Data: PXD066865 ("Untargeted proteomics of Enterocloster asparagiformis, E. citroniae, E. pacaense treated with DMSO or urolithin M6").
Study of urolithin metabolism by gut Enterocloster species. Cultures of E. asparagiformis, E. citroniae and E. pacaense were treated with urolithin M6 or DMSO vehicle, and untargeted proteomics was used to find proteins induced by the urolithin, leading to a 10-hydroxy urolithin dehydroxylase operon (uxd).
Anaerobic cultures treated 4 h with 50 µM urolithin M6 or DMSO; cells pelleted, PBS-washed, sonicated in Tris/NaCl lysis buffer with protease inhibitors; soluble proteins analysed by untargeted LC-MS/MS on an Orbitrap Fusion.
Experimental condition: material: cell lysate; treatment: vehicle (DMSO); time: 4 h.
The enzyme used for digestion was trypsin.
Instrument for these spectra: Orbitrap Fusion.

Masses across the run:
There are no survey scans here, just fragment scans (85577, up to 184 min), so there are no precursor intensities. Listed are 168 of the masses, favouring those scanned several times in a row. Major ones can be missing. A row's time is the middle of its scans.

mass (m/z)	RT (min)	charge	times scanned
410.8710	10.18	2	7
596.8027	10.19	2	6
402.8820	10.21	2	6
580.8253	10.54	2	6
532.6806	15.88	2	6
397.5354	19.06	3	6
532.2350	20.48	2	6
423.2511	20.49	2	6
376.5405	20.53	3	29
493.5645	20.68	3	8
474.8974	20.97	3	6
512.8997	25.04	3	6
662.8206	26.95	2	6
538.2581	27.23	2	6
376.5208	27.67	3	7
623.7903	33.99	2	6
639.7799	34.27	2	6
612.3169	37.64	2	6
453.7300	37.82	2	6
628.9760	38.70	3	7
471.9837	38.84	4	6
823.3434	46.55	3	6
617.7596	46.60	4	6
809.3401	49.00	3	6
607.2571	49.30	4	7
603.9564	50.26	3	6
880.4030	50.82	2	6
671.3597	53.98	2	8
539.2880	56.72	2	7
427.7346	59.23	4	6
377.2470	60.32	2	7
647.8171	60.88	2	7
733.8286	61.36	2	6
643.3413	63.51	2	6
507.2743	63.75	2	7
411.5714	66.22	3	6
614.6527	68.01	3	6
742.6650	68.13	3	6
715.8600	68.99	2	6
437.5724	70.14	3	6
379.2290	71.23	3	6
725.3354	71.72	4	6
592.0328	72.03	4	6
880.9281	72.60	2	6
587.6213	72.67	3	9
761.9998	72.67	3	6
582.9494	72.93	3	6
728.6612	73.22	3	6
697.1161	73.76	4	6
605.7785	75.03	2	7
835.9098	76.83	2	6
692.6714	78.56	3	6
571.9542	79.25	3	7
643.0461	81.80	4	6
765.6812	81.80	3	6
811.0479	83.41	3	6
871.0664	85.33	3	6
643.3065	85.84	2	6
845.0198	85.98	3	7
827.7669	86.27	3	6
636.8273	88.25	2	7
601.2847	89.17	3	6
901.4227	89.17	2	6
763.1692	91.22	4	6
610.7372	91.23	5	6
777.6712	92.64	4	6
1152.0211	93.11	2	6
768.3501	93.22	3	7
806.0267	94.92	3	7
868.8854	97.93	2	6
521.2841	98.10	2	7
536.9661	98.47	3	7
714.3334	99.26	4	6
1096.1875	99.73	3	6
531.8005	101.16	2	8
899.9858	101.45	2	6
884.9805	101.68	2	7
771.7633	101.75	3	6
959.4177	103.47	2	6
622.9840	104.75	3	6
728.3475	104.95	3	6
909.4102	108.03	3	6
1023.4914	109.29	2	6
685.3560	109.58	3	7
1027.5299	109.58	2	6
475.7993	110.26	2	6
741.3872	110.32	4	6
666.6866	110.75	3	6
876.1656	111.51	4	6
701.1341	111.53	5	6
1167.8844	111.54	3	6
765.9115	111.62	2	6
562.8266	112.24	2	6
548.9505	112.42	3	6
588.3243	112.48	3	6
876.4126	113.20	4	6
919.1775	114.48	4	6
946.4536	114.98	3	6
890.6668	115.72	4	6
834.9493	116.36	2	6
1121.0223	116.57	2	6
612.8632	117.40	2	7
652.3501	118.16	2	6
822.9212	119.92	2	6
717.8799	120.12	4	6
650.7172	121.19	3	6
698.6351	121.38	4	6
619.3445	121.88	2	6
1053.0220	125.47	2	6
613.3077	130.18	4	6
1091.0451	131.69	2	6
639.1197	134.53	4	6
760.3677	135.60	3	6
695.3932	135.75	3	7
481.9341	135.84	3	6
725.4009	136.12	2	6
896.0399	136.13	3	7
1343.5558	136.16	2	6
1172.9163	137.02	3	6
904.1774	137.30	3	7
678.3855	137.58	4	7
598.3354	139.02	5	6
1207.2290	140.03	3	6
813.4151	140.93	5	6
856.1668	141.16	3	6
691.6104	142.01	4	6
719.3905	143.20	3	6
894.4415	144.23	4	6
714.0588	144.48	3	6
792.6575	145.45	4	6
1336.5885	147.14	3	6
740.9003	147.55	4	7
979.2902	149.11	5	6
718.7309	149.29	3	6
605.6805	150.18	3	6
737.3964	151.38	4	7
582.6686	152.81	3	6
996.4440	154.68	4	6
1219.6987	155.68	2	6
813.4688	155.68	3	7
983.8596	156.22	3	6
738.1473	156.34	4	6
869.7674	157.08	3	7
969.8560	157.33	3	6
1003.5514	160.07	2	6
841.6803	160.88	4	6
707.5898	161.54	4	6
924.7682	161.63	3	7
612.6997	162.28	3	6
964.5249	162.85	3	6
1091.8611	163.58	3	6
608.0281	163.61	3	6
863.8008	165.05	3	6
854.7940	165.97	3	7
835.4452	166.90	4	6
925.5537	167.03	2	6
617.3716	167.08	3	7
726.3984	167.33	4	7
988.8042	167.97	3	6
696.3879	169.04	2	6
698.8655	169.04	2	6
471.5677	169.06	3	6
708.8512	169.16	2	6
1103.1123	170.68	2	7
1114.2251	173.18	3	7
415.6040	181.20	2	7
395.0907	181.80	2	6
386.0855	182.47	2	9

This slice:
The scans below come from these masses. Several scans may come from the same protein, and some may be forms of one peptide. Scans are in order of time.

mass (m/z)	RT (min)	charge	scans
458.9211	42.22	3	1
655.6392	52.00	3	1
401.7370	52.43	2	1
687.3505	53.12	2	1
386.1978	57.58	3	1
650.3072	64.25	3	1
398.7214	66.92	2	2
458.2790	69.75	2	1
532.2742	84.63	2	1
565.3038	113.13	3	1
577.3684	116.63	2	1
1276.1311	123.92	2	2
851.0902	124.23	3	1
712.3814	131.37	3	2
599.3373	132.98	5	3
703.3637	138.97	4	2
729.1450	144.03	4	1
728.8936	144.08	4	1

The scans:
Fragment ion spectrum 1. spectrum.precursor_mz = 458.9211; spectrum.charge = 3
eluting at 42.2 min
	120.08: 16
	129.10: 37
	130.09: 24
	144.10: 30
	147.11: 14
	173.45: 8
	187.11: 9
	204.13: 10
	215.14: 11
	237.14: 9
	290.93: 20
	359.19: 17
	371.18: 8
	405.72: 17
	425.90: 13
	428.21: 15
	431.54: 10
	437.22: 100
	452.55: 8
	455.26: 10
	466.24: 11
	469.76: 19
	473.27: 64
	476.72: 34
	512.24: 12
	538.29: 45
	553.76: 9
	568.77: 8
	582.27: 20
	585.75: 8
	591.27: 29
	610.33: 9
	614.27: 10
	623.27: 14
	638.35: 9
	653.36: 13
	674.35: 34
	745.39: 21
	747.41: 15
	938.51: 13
Candidate peptides:
- VSIHGASIHPGTAK (99%)
Source protein: Peptidase T (pepT, C0D0H6, [Clostridium] asparagiforme)
Peak identities: 147.11 is y1, 473.27 is y5, 237.14 is y5++, 610.33 is y6, 938.51 is y10, 469.76 is y10++, 538.29 is y11++, 638.35 is y13++, 425.90 is y13+++, 187.11 is b2, 129.10 is y1-H2O, 130.09 is y1-NH3, 359.19 is y4-NH3, 455.26 is y5-H2O, 747.41 is b8-H2O

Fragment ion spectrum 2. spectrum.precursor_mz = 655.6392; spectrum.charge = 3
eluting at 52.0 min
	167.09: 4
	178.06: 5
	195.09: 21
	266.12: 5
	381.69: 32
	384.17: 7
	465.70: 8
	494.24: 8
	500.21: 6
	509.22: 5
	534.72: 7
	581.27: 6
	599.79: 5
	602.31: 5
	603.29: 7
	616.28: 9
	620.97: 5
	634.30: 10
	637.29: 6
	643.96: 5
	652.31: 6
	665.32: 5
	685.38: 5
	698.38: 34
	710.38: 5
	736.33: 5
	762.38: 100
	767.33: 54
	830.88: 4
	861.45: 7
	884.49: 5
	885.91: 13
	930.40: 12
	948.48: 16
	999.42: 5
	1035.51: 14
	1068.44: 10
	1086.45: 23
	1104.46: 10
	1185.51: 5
Candidate peptides:
- GHADLSADYSSVPNEM[Oxidation]KK (99%)
Source protein: GHMP kinase, N-terminal domain protein (CLOSTASPAR_02360, C0CZD3, [Clostridium] asparagiforme)
Peak identities: 665.32 is y5, 762.38 is y6, 381.69 is y6++, 861.45 is y7, 948.48 is y8, 1035.51 is y9, 599.79 is y10++, 736.33 is y13++, 885.91 is y16++, 195.09 is b2, 266.12 is b3, 494.24 is b5, 581.27 is b6, 652.31 is b7, 767.33 is b8, 384.17 is b8++, 930.40 is b9, 465.70 is b9++, 509.22 is b10++, 1104.46 is b11, 698.38 is y6-CH4SO, 884.49 is y8-CH4SO, 634.30 is b7-H2O, 999.42 is b10-H2O, 500.21 is b10-H2O++, 1086.45 is b11-H2O, 1185.51 is b12-H2O, 167.09 is a2, 616.28 is int PNEM[Oxidation]K

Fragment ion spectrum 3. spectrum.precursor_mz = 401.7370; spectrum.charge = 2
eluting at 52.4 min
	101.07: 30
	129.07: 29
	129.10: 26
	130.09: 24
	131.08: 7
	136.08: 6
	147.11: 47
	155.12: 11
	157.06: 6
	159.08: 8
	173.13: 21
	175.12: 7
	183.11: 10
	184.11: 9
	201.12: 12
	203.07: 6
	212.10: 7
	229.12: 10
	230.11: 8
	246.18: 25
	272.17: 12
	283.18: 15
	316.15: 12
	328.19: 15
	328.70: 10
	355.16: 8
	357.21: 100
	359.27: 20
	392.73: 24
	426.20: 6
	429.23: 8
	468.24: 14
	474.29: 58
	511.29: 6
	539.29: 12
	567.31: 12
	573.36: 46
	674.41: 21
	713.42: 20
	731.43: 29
Candidate peptides:
- AGTVDLVK (99%)
Source protein: GHMP kinase, N-terminal domain protein (CLOSTASPAR_02360, C0CZD3, [Clostridium] asparagiforme)
Peak identities: 147.11 is y1, 246.18 is y2, 359.27 is y3, 474.29 is y4, 573.36 is y5, 674.41 is y6, 731.43 is y7, 129.07 is b2, 230.11 is b3, 129.10 is y1-H2O, 130.09 is y1-NH3, 328.70 is y6-H2O++, 713.42 is y7-H2O, 357.21 is y7-H2O++, 212.10 is b3-H2O, 426.20 is b5-H2O, 101.07 is a2, 392.73 is parent-H2O++, 131.08 is int GT-CO, 159.08 is int GT, 173.13 is int TV-CO, 183.11 is int TV-H2O, 201.12 is int TV, 229.12 is int DL, 316.15 is int TVD, 328.19 is int VDL, 429.23 is int TVDL

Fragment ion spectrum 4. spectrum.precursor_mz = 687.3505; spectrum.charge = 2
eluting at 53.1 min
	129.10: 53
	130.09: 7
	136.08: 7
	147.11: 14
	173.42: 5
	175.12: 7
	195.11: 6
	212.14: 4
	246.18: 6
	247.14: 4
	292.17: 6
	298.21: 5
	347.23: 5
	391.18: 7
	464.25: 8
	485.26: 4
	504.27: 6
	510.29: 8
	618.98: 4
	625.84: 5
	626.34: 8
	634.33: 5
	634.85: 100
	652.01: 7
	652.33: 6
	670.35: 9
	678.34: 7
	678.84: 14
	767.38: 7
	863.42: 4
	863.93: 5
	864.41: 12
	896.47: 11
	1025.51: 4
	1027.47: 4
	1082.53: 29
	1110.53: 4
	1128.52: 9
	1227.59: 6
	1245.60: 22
Candidate peptides:
- KYGEGTVEYTVK (99%)
Source protein: Peptidase T (pepT, C0D0H6, [Clostridium] asparagiforme)
Peak identities: 147.11 is y1, 246.18 is y2, 347.23 is y3, 510.29 is y4, 896.47 is y8, 1025.51 is y9, 1082.53 is y10, 1245.60 is y11, 292.17 is b2, 864.41 is b8, 1027.47 is b9, 1128.52 is b10, 1227.59 is b11, 129.10 is y1-H2O, 130.09 is y1-NH3, 1110.53 is b10-H2O, 678.34 is parent-H2O++, 678.84 is parent-NH3++, 136.08 is Imm-Y

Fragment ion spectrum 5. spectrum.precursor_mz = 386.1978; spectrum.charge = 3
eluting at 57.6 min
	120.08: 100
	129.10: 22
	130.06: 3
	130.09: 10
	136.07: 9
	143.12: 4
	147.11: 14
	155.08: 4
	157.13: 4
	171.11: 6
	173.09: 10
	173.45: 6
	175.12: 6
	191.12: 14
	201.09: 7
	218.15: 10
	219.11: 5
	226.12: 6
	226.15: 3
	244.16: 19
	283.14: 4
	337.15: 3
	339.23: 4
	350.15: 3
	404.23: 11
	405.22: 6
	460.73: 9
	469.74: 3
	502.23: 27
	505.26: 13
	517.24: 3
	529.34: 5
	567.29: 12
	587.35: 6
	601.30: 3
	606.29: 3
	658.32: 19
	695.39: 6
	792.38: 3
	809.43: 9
Candidate peptides:
- FAENKYWAK (99%)
Source protein: GHMP kinase, N-terminal domain protein (CLOSTASPAR_02360, C0CZD3, [Clostridium] asparagiforme)
Peak identities: 147.11 is y1, 218.15 is y2, 404.23 is y3, 567.29 is y4, 695.39 is y5, 809.43 is y6, 405.22 is y6++, 469.74 is y7++, 505.26 is y8++, 219.11 is b2, 129.10 is y1-H2O, 130.09 is y1-NH3, 460.73 is y7-H2O++, 191.12 is a2, 173.09 is int AE-CO, 201.09 is int AE, 350.15 is int YW, 120.08 is Imm-F, 136.07 is Imm-Y

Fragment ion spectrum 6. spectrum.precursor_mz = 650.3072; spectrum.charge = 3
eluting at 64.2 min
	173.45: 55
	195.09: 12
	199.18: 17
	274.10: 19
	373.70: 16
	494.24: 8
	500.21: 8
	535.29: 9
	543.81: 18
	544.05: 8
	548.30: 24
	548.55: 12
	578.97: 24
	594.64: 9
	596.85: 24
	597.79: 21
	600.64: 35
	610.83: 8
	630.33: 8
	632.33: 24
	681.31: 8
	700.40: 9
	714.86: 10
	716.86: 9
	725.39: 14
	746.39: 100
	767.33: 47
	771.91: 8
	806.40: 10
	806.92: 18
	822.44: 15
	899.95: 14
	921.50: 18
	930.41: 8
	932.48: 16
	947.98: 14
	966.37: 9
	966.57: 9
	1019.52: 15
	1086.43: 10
Relative to scan 2, this peptide measures about 16.00 Da lighter. The peaks in common include scan 2's b2, b5, b8 and b9. Moved by the same mass, divided by the ion's charge: scan 2's y6 to 746.39, y6++ to 373.70, y8 to 932.48, y9 to 1019.52.
Candidate peptides:
- GHADLSADYSSVPNEMKK (90%)
Source protein: GHMP kinase, N-terminal domain protein (CLOSTASPAR_02360, C0CZD3, [Clostridium] asparagiforme)
Peak identities: 535.29 is y4, 746.39 is y6, 373.70 is y6++, 932.48 is y8, 1019.52 is y9, 195.09 is b2, 494.24 is b5, 767.33 is b8, 930.41 is b9, 500.21 is b10-H2O++, 1086.43 is b11-H2O, 274.10 is int SAD

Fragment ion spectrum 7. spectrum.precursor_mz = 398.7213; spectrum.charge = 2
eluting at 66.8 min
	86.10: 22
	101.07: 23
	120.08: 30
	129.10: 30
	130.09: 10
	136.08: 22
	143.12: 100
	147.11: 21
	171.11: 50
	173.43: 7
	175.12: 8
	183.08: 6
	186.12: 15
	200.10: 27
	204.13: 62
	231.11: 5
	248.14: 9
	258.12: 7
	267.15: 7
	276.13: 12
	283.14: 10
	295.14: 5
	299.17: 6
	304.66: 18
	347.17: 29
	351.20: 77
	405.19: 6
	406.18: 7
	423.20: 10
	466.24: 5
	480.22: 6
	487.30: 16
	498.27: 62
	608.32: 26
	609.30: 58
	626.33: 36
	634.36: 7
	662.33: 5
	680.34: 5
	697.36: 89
Candidate peptides:
- VAQFFGK (99%)
Source protein: GHMP kinase, N-terminal domain protein (CLOSTASPAR_02360, C0CZD3, [Clostridium] asparagiforme)
Peak identities: 147.11 is y1, 204.13 is y2, 351.20 is y3, 498.27 is y4, 626.33 is y5, 697.36 is y6, 171.11 is b2, 299.17 is b3, 129.10 is y1-H2O, 130.09 is y1-NH3, 186.12 is y2-H2O, 609.30 is y5-NH3, 680.34 is y6-NH3, 143.12 is a2, 200.10 is int AQ, 248.14 is int QF-CO, 267.15 is int FF-CO, 276.13 is int QF, 295.14 is int FF, 347.17 is int AQF, 423.20 is int QFF, 480.22 is int QFFG, 101.07 is Imm-Q, 120.08 is Imm-F

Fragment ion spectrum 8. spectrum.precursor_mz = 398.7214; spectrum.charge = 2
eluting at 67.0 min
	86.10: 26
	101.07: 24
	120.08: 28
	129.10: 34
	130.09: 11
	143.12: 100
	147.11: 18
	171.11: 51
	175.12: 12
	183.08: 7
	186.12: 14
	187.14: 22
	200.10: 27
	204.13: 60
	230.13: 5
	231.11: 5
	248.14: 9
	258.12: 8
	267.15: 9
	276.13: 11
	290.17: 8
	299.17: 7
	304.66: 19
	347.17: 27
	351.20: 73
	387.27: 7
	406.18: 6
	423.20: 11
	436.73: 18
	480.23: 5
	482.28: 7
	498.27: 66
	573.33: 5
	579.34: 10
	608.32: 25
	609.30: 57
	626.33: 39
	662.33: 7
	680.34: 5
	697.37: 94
Same precursor as scan 7 and at about the same time. Shared peaks include scan 7's b2, b3, y1, y2, y3, y4, y5 and y6.
Candidate peptides:
- VAQFFGK (99%)
Source protein: GHMP kinase, N-terminal domain protein (CLOSTASPAR_02360, C0CZD3, [Clostridium] asparagiforme)
Peak identities: 147.11 is y1, 204.13 is y2, 351.20 is y3, 498.27 is y4, 626.33 is y5, 697.37 is y6, 171.11 is b2, 299.17 is b3, 129.10 is y1-H2O, 130.09 is y1-NH3, 186.12 is y2-H2O, 609.30 is y5-NH3, 680.34 is y6-NH3, 143.12 is a2, 200.10 is int AQ, 248.14 is int QF-CO, 276.13 is int QF, 347.17 is int AQF, 423.20 is int QFF, 480.23 is int QFFG, 101.07 is Imm-Q, 120.08 is Imm-F

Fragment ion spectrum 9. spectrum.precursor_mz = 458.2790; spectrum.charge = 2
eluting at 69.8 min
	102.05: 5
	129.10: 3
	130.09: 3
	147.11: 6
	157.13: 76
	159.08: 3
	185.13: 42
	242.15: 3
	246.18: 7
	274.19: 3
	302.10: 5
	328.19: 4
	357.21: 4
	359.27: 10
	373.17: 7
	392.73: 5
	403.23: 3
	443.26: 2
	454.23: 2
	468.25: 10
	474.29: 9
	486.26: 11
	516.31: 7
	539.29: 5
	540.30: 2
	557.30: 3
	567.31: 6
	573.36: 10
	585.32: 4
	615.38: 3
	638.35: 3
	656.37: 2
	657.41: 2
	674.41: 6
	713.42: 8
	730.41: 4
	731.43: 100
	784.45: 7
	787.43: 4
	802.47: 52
Against scan 3, the neutral mass is about 113.08 Da heavier. Recurring here: that scan's y1, y2, y3, y4, y5, y6 and y7. Shifted by that mass: scan 3's b2 to 242.15 (b3 here).
Candidate peptides:
- LAGTVDLVK (99%)
Source protein: GHMP kinase, N-terminal domain protein (CLOSTASPAR_02360, C0CZD3, [Clostridium] asparagiforme)
Peak identities: 147.11 is y1, 246.18 is y2, 359.27 is y3, 474.29 is y4, 573.36 is y5, 674.41 is y6, 731.43 is y7, 802.47 is y8, 185.13 is b2, 242.15 is b3, 129.10 is y1-H2O, 130.09 is y1-NH3, 713.42 is y7-H2O, 357.21 is y7-H2O++, 784.45 is y8-H2O, 392.73 is y8-H2O++, 539.29 is b6-H2O, 157.13 is a2, 159.08 is int GT, 328.19 is int VDL, 373.17 is int GTVD

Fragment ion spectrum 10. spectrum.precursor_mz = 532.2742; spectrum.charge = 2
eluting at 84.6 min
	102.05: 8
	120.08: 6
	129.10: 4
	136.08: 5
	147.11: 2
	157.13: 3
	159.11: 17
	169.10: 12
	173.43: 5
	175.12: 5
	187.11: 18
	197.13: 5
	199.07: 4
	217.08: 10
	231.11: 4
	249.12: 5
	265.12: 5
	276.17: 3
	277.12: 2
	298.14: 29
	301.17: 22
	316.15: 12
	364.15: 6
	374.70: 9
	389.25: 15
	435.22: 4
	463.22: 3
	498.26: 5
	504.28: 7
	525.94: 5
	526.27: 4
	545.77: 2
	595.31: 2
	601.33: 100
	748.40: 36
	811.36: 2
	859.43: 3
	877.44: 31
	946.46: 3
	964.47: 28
Candidate peptides:
- VSEFPDLTR (99%)
Source protein: Peptidase T (pepT, C0D0H6, [Clostridium] asparagiforme)
Peak identities: 175.12 is y1, 276.17 is y2, 389.25 is y3, 504.28 is y4, 601.33 is y5, 301.17 is y5++, 748.40 is y6, 374.70 is y6++, 877.44 is y7, 964.47 is y8, 187.11 is b2, 316.15 is b3, 463.22 is b4, 859.43 is y7-H2O, 946.46 is y8-H2O, 169.10 is b2-H2O, 298.14 is b3-H2O, 159.11 is a2, 435.22 is a4, 199.07 is int SE-H2O, 217.08 is int SE, 249.12 is int EF-CO, 277.12 is int EF, 364.15 is int SEF, 102.05 is Imm-E, 120.08 is Imm-F

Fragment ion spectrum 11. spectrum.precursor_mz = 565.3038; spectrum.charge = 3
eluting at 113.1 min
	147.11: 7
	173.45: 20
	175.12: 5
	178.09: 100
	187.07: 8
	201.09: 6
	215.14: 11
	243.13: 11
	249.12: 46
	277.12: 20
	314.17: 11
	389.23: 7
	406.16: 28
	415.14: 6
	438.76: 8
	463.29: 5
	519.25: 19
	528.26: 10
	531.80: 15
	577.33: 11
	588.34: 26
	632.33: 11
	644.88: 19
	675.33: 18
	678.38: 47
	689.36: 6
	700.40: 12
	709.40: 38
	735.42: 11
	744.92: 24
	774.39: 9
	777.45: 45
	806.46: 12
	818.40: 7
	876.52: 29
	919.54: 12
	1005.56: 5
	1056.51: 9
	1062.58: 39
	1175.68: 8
Candidate peptides: not identified

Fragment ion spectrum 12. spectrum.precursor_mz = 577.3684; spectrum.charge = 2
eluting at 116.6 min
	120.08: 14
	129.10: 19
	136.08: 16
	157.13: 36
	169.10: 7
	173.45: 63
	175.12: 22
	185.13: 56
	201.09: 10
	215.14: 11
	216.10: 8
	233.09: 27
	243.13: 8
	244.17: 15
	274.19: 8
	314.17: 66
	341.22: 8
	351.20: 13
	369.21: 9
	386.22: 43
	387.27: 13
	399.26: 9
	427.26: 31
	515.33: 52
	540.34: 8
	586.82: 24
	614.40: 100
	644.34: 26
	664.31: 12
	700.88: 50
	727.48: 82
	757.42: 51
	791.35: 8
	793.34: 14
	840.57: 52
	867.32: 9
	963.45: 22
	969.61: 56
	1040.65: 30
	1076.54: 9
Candidate peptides:
- IAELLVQIVR (99%)
Source protein: Peptidase T (pepT, C0D0H6, [Clostridium] asparagiforme)
Peak identities: 175.12 is y1, 274.19 is y2, 387.27 is y3, 515.33 is y4, 614.40 is y5, 727.48 is y6, 840.57 is y7, 969.61 is y8, 1040.65 is y9, 185.13 is b2, 314.17 is b3, 427.26 is b4, 540.34 is b5, 157.13 is a2, 399.26 is a4, 201.09 is int AE, 215.14 is int EL-CO, 243.13 is int EL, 341.22 is int LVQ

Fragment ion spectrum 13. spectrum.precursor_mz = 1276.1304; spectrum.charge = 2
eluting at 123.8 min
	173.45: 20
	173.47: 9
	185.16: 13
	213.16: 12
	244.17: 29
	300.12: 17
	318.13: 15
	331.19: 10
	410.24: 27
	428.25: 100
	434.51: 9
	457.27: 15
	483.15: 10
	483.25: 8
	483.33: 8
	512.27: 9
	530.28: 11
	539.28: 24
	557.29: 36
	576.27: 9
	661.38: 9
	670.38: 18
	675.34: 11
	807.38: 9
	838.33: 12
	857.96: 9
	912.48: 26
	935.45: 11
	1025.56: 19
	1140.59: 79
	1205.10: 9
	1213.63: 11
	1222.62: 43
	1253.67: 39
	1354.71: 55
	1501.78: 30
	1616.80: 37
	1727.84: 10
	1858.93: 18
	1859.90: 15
Candidate peptides:
- IVSETYNQDFTIDLNQLEPSPK (99%)
Source protein: GHMP kinase, N-terminal domain protein (CLOSTASPAR_02360, C0CZD3, [Clostridium] asparagiforme)
Peak identities: 244.17 is y2, 331.19 is y3, 428.25 is y4, 557.29 is y5, 670.38 is y6, 912.48 is y8, 1025.56 is y9, 1140.59 is y10, 1253.67 is y11, 1354.71 is y12, 1501.78 is y13, 1616.80 is y14, 1858.93 is y16, 213.16 is b2, 530.28 is b5, 807.38 is b7, 935.45 is b8, 410.24 is y4-H2O, 539.28 is y5-H2O, 1727.84 is y15-NH3, 512.27 is b5-H2O, 675.34 is b6-H2O, 185.16 is a2, 300.12 is int SET-H2O, 318.13 is int SET

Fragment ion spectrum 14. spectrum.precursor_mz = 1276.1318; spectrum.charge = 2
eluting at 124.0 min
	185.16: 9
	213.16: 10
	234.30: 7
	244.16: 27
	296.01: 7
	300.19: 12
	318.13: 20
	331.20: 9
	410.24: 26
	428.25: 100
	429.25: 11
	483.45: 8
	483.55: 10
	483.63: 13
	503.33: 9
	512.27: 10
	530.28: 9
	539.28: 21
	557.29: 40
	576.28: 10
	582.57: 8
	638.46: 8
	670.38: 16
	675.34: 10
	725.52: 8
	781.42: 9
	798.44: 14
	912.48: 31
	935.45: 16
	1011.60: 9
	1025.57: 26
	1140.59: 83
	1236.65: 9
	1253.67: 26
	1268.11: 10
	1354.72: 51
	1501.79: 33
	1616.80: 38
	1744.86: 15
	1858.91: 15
The same precursor as scan 13 and at about the same time. Shared peaks include scan 13's y8, y9, y10, y11, y12, y13, y14 and y16.
Candidate peptides:
- IVSETYNQDFTIDLNQLEPSPK (99%)
Source protein: GHMP kinase, N-terminal domain protein (CLOSTASPAR_02360, C0CZD3, [Clostridium] asparagiforme)
Peak identities: 244.16 is y2, 331.20 is y3, 428.25 is y4, 557.29 is y5, 670.38 is y6, 798.44 is y7, 912.48 is y8, 1025.57 is y9, 1140.59 is y10, 1253.67 is y11, 1354.72 is y12, 1501.79 is y13, 1616.80 is y14, 1744.86 is y15, 1858.91 is y16, 213.16 is b2, 300.19 is b3, 530.28 is b5, 935.45 is b8, 410.24 is y4-H2O, 539.28 is y5-H2O, 781.42 is y7-NH3, 1236.65 is y11-NH3, 512.27 is b5-H2O, 675.34 is b6-H2O, 185.16 is a2, 318.13 is int SET

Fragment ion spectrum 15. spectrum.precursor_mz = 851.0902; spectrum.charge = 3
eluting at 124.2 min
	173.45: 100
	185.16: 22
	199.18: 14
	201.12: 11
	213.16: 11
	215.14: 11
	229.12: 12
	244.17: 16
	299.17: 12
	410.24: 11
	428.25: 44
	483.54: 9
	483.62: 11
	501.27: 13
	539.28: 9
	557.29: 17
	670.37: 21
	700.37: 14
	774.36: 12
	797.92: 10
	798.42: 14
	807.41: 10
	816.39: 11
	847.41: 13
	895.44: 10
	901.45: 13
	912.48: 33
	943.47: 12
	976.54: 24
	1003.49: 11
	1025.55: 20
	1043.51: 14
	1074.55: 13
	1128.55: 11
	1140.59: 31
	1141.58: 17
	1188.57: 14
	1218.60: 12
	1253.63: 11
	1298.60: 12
Same neutral mass as scan 14, in a different charge state and at about the same time. Shared peaks include scan 14's b2, y2, y4, y5, y6, y8, y9 and y10.
Candidate peptides:
- IVSETYNQDFTIDLNQLEPSPK (90%)
Source protein: GHMP kinase, N-terminal domain protein (CLOSTASPAR_02360, C0CZD3, [Clostridium] asparagiforme)
Peak identities: 244.17 is y2, 428.25 is y4, 557.29 is y5, 670.37 is y6, 912.48 is y8, 1025.55 is y9, 1140.59 is y10, 213.16 is b2, 1298.60 is b11, 410.24 is y4-H2O, 539.28 is y5-H2O, 895.44 is y8-NH3, 185.16 is a2

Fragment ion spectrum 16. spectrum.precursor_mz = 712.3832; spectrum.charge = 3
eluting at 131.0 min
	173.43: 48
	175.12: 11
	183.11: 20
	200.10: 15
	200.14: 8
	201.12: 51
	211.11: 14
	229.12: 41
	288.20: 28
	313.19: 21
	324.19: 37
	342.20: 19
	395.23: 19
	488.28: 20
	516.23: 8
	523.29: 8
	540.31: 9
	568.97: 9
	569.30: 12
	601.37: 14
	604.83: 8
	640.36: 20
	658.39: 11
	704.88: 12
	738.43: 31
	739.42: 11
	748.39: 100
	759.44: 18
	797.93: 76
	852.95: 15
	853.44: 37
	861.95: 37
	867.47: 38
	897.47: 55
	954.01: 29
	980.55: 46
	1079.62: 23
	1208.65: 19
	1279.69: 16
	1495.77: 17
Candidate peptides:
- EVLAQVSEAEVLEHIAEIR (99%)
Source protein: GHMP kinase, N-terminal domain protein (CLOSTASPAR_02360, C0CZD3, [Clostridium] asparagiforme)
Peak identities: 175.12 is y1, 288.20 is y2, 488.28 is y4, 601.37 is y5, 738.43 is y6, 867.47 is y7, 980.55 is y8, 1079.62 is y9, 540.31 is y9++, 604.83 is y10++, 1279.69 is y11, 704.88 is y12++, 1495.77 is y13, 748.39 is y13++, 797.93 is y14++, 861.95 is y15++, 897.47 is y16++, 954.01 is y17++, 229.12 is b2, 342.20 is b3, 852.95 is y15-H2O++, 853.44 is y15-NH3++, 211.11 is b2-H2O, 324.19 is b3-H2O, 395.23 is b4-H2O, 523.29 is b5-H2O, 201.12 is a2, 200.10 is int AQ, 313.19 is int LAQ

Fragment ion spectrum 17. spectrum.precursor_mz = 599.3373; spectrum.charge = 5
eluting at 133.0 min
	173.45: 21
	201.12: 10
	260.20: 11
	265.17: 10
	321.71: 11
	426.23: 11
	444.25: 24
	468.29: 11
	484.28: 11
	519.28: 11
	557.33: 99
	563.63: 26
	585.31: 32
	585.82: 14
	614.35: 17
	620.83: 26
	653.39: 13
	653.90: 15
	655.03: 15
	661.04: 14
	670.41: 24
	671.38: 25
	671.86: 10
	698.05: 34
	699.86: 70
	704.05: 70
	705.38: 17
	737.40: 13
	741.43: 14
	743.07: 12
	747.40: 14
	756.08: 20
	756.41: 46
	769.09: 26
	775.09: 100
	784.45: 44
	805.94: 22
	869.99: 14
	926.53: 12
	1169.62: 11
Candidate peptides: not identified

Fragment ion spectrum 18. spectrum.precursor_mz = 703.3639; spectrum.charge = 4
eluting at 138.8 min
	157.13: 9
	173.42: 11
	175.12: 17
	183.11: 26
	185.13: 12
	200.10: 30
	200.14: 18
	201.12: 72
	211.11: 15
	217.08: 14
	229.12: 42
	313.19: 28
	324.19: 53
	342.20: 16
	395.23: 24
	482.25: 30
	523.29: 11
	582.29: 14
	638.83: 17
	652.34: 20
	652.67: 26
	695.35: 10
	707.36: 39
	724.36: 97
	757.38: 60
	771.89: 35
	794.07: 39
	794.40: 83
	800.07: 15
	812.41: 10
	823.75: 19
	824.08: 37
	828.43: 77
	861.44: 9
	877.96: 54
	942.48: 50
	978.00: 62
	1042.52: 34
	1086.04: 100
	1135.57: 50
Compared with scan 16, the neutral mass is about 675.30 Da heavier. Shared peaks include that scan's b2, b3 and y1. Shifted by that mass, divided by the ion's charge: scan 16's y9++ to 877.96 (y15++ here), y10++ to 942.48 (y16++ here), y12++ to 1042.52 (y18++ here), y13++ to 1086.04 (y19++ here), y14++ to 1135.57 (y20++ here).
Candidate peptides:
- EVLAQVSEAEVLEHIAEIREFAGDR (99%)
Source protein: GHMP kinase, N-terminal domain protein (CLOSTASPAR_02360, C0CZD3, [Clostridium] asparagiforme)
Peak identities: 175.12 is y1, 482.25 is y8++, 582.29 is y10++, 638.83 is y11++, 707.36 is y12++, 771.89 is y13++, 828.43 is y14++, 877.96 is y15++, 942.48 is y16++, 978.00 is y17++, 652.34 is y17+++, 1042.52 is y18++, 695.35 is y18+++, 1086.04 is y19++, 724.36 is y19+++, 1135.57 is y20++, 757.38 is y20+++, 800.07 is y21+++, 823.75 is y22+++, 861.44 is y23+++, 229.12 is b2, 342.20 is b3, 211.11 is b2-H2O, 324.19 is b3-H2O, 395.23 is b4-H2O, 523.29 is b5-H2O, 201.12 is a2, 157.13 is int LA-CO, 185.13 is int LA, 200.10 is int AQ, 217.08 is int SE, 313.19 is int LAQ, 652.67 is y17+++ isotope, 824.08 is y22+++ isotope

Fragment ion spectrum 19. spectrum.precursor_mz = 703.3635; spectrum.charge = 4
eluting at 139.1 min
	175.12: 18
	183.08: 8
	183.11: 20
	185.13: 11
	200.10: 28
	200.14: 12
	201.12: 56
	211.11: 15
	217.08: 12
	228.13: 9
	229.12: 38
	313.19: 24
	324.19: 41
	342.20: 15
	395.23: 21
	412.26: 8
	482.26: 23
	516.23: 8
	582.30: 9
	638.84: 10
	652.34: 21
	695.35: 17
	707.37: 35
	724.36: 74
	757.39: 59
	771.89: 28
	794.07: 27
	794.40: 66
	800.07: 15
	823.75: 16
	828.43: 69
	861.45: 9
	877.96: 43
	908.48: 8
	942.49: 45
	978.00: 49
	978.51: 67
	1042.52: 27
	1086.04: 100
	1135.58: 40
Same precursor as scan 18 and at about the same time. The peaks in common include that scan's y18+++, y19++, y19+++, y20++, y20+++, y21+++, y22+++ and y23+++.
Candidate peptides:
- EVLAQVSEAEVLEHIAEIREFAGDR (99%)
Source protein: GHMP kinase, N-terminal domain protein (CLOSTASPAR_02360, C0CZD3, [Clostridium] asparagiforme)
Peak identities: 175.12 is y1, 482.26 is y8++, 582.30 is y10++, 638.84 is y11++, 707.37 is y12++, 771.89 is y13++, 828.43 is y14++, 877.96 is y15++, 942.49 is y16++, 978.00 is y17++, 652.34 is y17+++, 1042.52 is y18++, 695.35 is y18+++, 1086.04 is y19++, 724.36 is y19+++, 1135.58 is y20++, 757.39 is y20+++, 800.07 is y21+++, 823.75 is y22+++, 861.45 is y23+++, 229.12 is b2, 342.20 is b3, 211.11 is b2-H2O, 324.19 is b3-H2O, 395.23 is b4-H2O, 201.12 is a2, 185.13 is int LA, 200.10 is int AQ, 200.14 is int QV-CO, 217.08 is int SE, 228.13 is int QV, 313.19 is int LAQ, 412.26 is int VLAQ, 978.51 is y17++ isotope

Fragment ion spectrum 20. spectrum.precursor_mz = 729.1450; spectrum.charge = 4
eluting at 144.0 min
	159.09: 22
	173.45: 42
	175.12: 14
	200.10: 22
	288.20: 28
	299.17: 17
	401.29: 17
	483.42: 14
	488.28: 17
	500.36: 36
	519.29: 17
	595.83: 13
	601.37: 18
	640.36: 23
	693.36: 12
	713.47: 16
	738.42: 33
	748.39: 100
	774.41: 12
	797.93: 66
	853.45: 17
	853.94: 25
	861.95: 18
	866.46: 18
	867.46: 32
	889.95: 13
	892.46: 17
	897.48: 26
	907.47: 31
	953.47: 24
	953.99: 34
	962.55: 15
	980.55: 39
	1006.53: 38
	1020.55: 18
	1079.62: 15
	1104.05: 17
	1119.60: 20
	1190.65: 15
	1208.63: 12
Candidate peptides:
- VAQFFGKEVLAQVSEAEVLEHIAEIR with an M+1 precursor (99%)
Source protein: GHMP kinase, N-terminal domain protein (CLOSTASPAR_02360, C0CZD3, [Clostridium] asparagiforme)
Peak identities: 175.12 is y1, 288.20 is y2, 488.28 is y4, 601.37 is y5, 738.42 is y6, 867.46 is y7, 980.55 is y8, 1079.62 is y9, 748.39 is y13++, 797.93 is y14++, 861.95 is y15++, 897.48 is y16++, 299.17 is b3, 907.47 is b8, 1006.53 is b9, 1190.65 is b11, 595.83 is b11++, 200.10 is int AQ

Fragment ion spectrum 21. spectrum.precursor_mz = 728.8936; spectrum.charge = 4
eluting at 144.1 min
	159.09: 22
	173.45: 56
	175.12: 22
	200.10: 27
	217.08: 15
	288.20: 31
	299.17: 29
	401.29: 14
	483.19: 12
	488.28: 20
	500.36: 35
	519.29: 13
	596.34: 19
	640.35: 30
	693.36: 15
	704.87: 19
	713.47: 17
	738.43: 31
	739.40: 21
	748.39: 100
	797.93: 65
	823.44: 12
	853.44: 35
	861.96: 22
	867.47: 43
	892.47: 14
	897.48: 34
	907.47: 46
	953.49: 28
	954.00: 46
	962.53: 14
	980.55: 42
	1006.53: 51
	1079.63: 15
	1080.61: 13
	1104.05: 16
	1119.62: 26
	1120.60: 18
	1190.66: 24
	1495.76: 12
Against scan 16, the neutral mass is about 777.42 Da heavier. The peaks in common include scan 16's y7, y8, y9, y12++, y13++, y14++, y15++ and y16++. Shifted by that mass: scan 16's b2 to 1006.53 (b9 here), b3 to 1119.62 (b10 here).
Candidate peptides:
- VAQFFGKEVLAQVSEAEVLEHIAEIR (99%)
Source protein: GHMP kinase, N-terminal domain protein (CLOSTASPAR_02360, C0CZD3, [Clostridium] asparagiforme)
Peak identities: 175.12 is y1, 288.20 is y2, 488.28 is y4, 738.43 is y6, 867.47 is y7, 980.55 is y8, 1079.63 is y9, 640.35 is y11++, 704.87 is y12++, 748.39 is y13++, 797.93 is y14++, 861.96 is y15++, 897.48 is y16++, 299.17 is b3, 907.47 is b8, 1006.53 is b9, 1119.62 is b10, 1190.66 is b11, 853.44 is y15-NH3++, 200.10 is int AQ, 217.08 is int SE

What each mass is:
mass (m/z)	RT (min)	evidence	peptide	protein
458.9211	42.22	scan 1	VSIHGASIHPGTAK	pepT
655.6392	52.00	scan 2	GHADLSADYSSVPNEM[Oxidation]KK	GHMP kinase, N-terminal domain protein (C0CZD3)
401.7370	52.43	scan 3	AGTVDLVK	GHMP kinase, N-terminal domain protein (C0CZD3)
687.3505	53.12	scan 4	KYGEGTVEYTVK	pepT
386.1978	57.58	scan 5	FAENKYWAK	GHMP kinase, N-terminal domain protein (C0CZD3)
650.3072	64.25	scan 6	GHADLSADYSSVPNEMKK	GHMP kinase, N-terminal domain protein (C0CZD3)
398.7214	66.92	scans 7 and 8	VAQFFGK	GHMP kinase, N-terminal domain protein (C0CZD3)
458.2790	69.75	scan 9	LAGTVDLVK	GHMP kinase, N-terminal domain protein (C0CZD3)
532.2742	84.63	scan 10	VSEFPDLTR	pepT
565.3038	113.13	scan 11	no label	-
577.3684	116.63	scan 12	IAELLVQIVR	pepT
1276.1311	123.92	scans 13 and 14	IVSETYNQDFTIDLNQLEPSPK	GHMP kinase, N-terminal domain protein (C0CZD3)
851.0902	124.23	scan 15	IVSETYNQDFTIDLNQLEPSPK	GHMP kinase, N-terminal domain protein (C0CZD3)
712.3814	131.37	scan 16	EVLAQVSEAEVLEHIAEIR	GHMP kinase, N-terminal domain protein (C0CZD3)
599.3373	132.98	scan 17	no label	-
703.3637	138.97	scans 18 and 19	EVLAQVSEAEVLEHIAEIREFAGDR	GHMP kinase, N-terminal domain protein (C0CZD3)
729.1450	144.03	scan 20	VAQFFGKEVLAQVSEAEVLEHIAEIR with an M+1 precursor	GHMP kinase, N-terminal domain protein (C0CZD3)
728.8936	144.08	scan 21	VAQFFGKEVLAQVSEAEVLEHIAEIR	GHMP kinase, N-terminal domain protein (C0CZD3)

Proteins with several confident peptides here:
- Scans 1, 4, 10 and 12: 4 peptides of Peptidase T (pepT, C0D0H6, [Clostridium] asparagiforme). These scans cover residues 116-124, 218-231, 307-318 and 395-404 of its 408 residues.
- Scans 2, 3, 5, 6, 7, 8, 9, 13, 14, 15, 16, 18, 19, 20 and 21: 9 peptides of GHMP kinase, N-terminal domain protein (CLOSTASPAR_02360, C0CZD3, [Clostridium] asparagiforme). These scans cover residues 98-128, 192-200 and 250-299 of its 430 residues.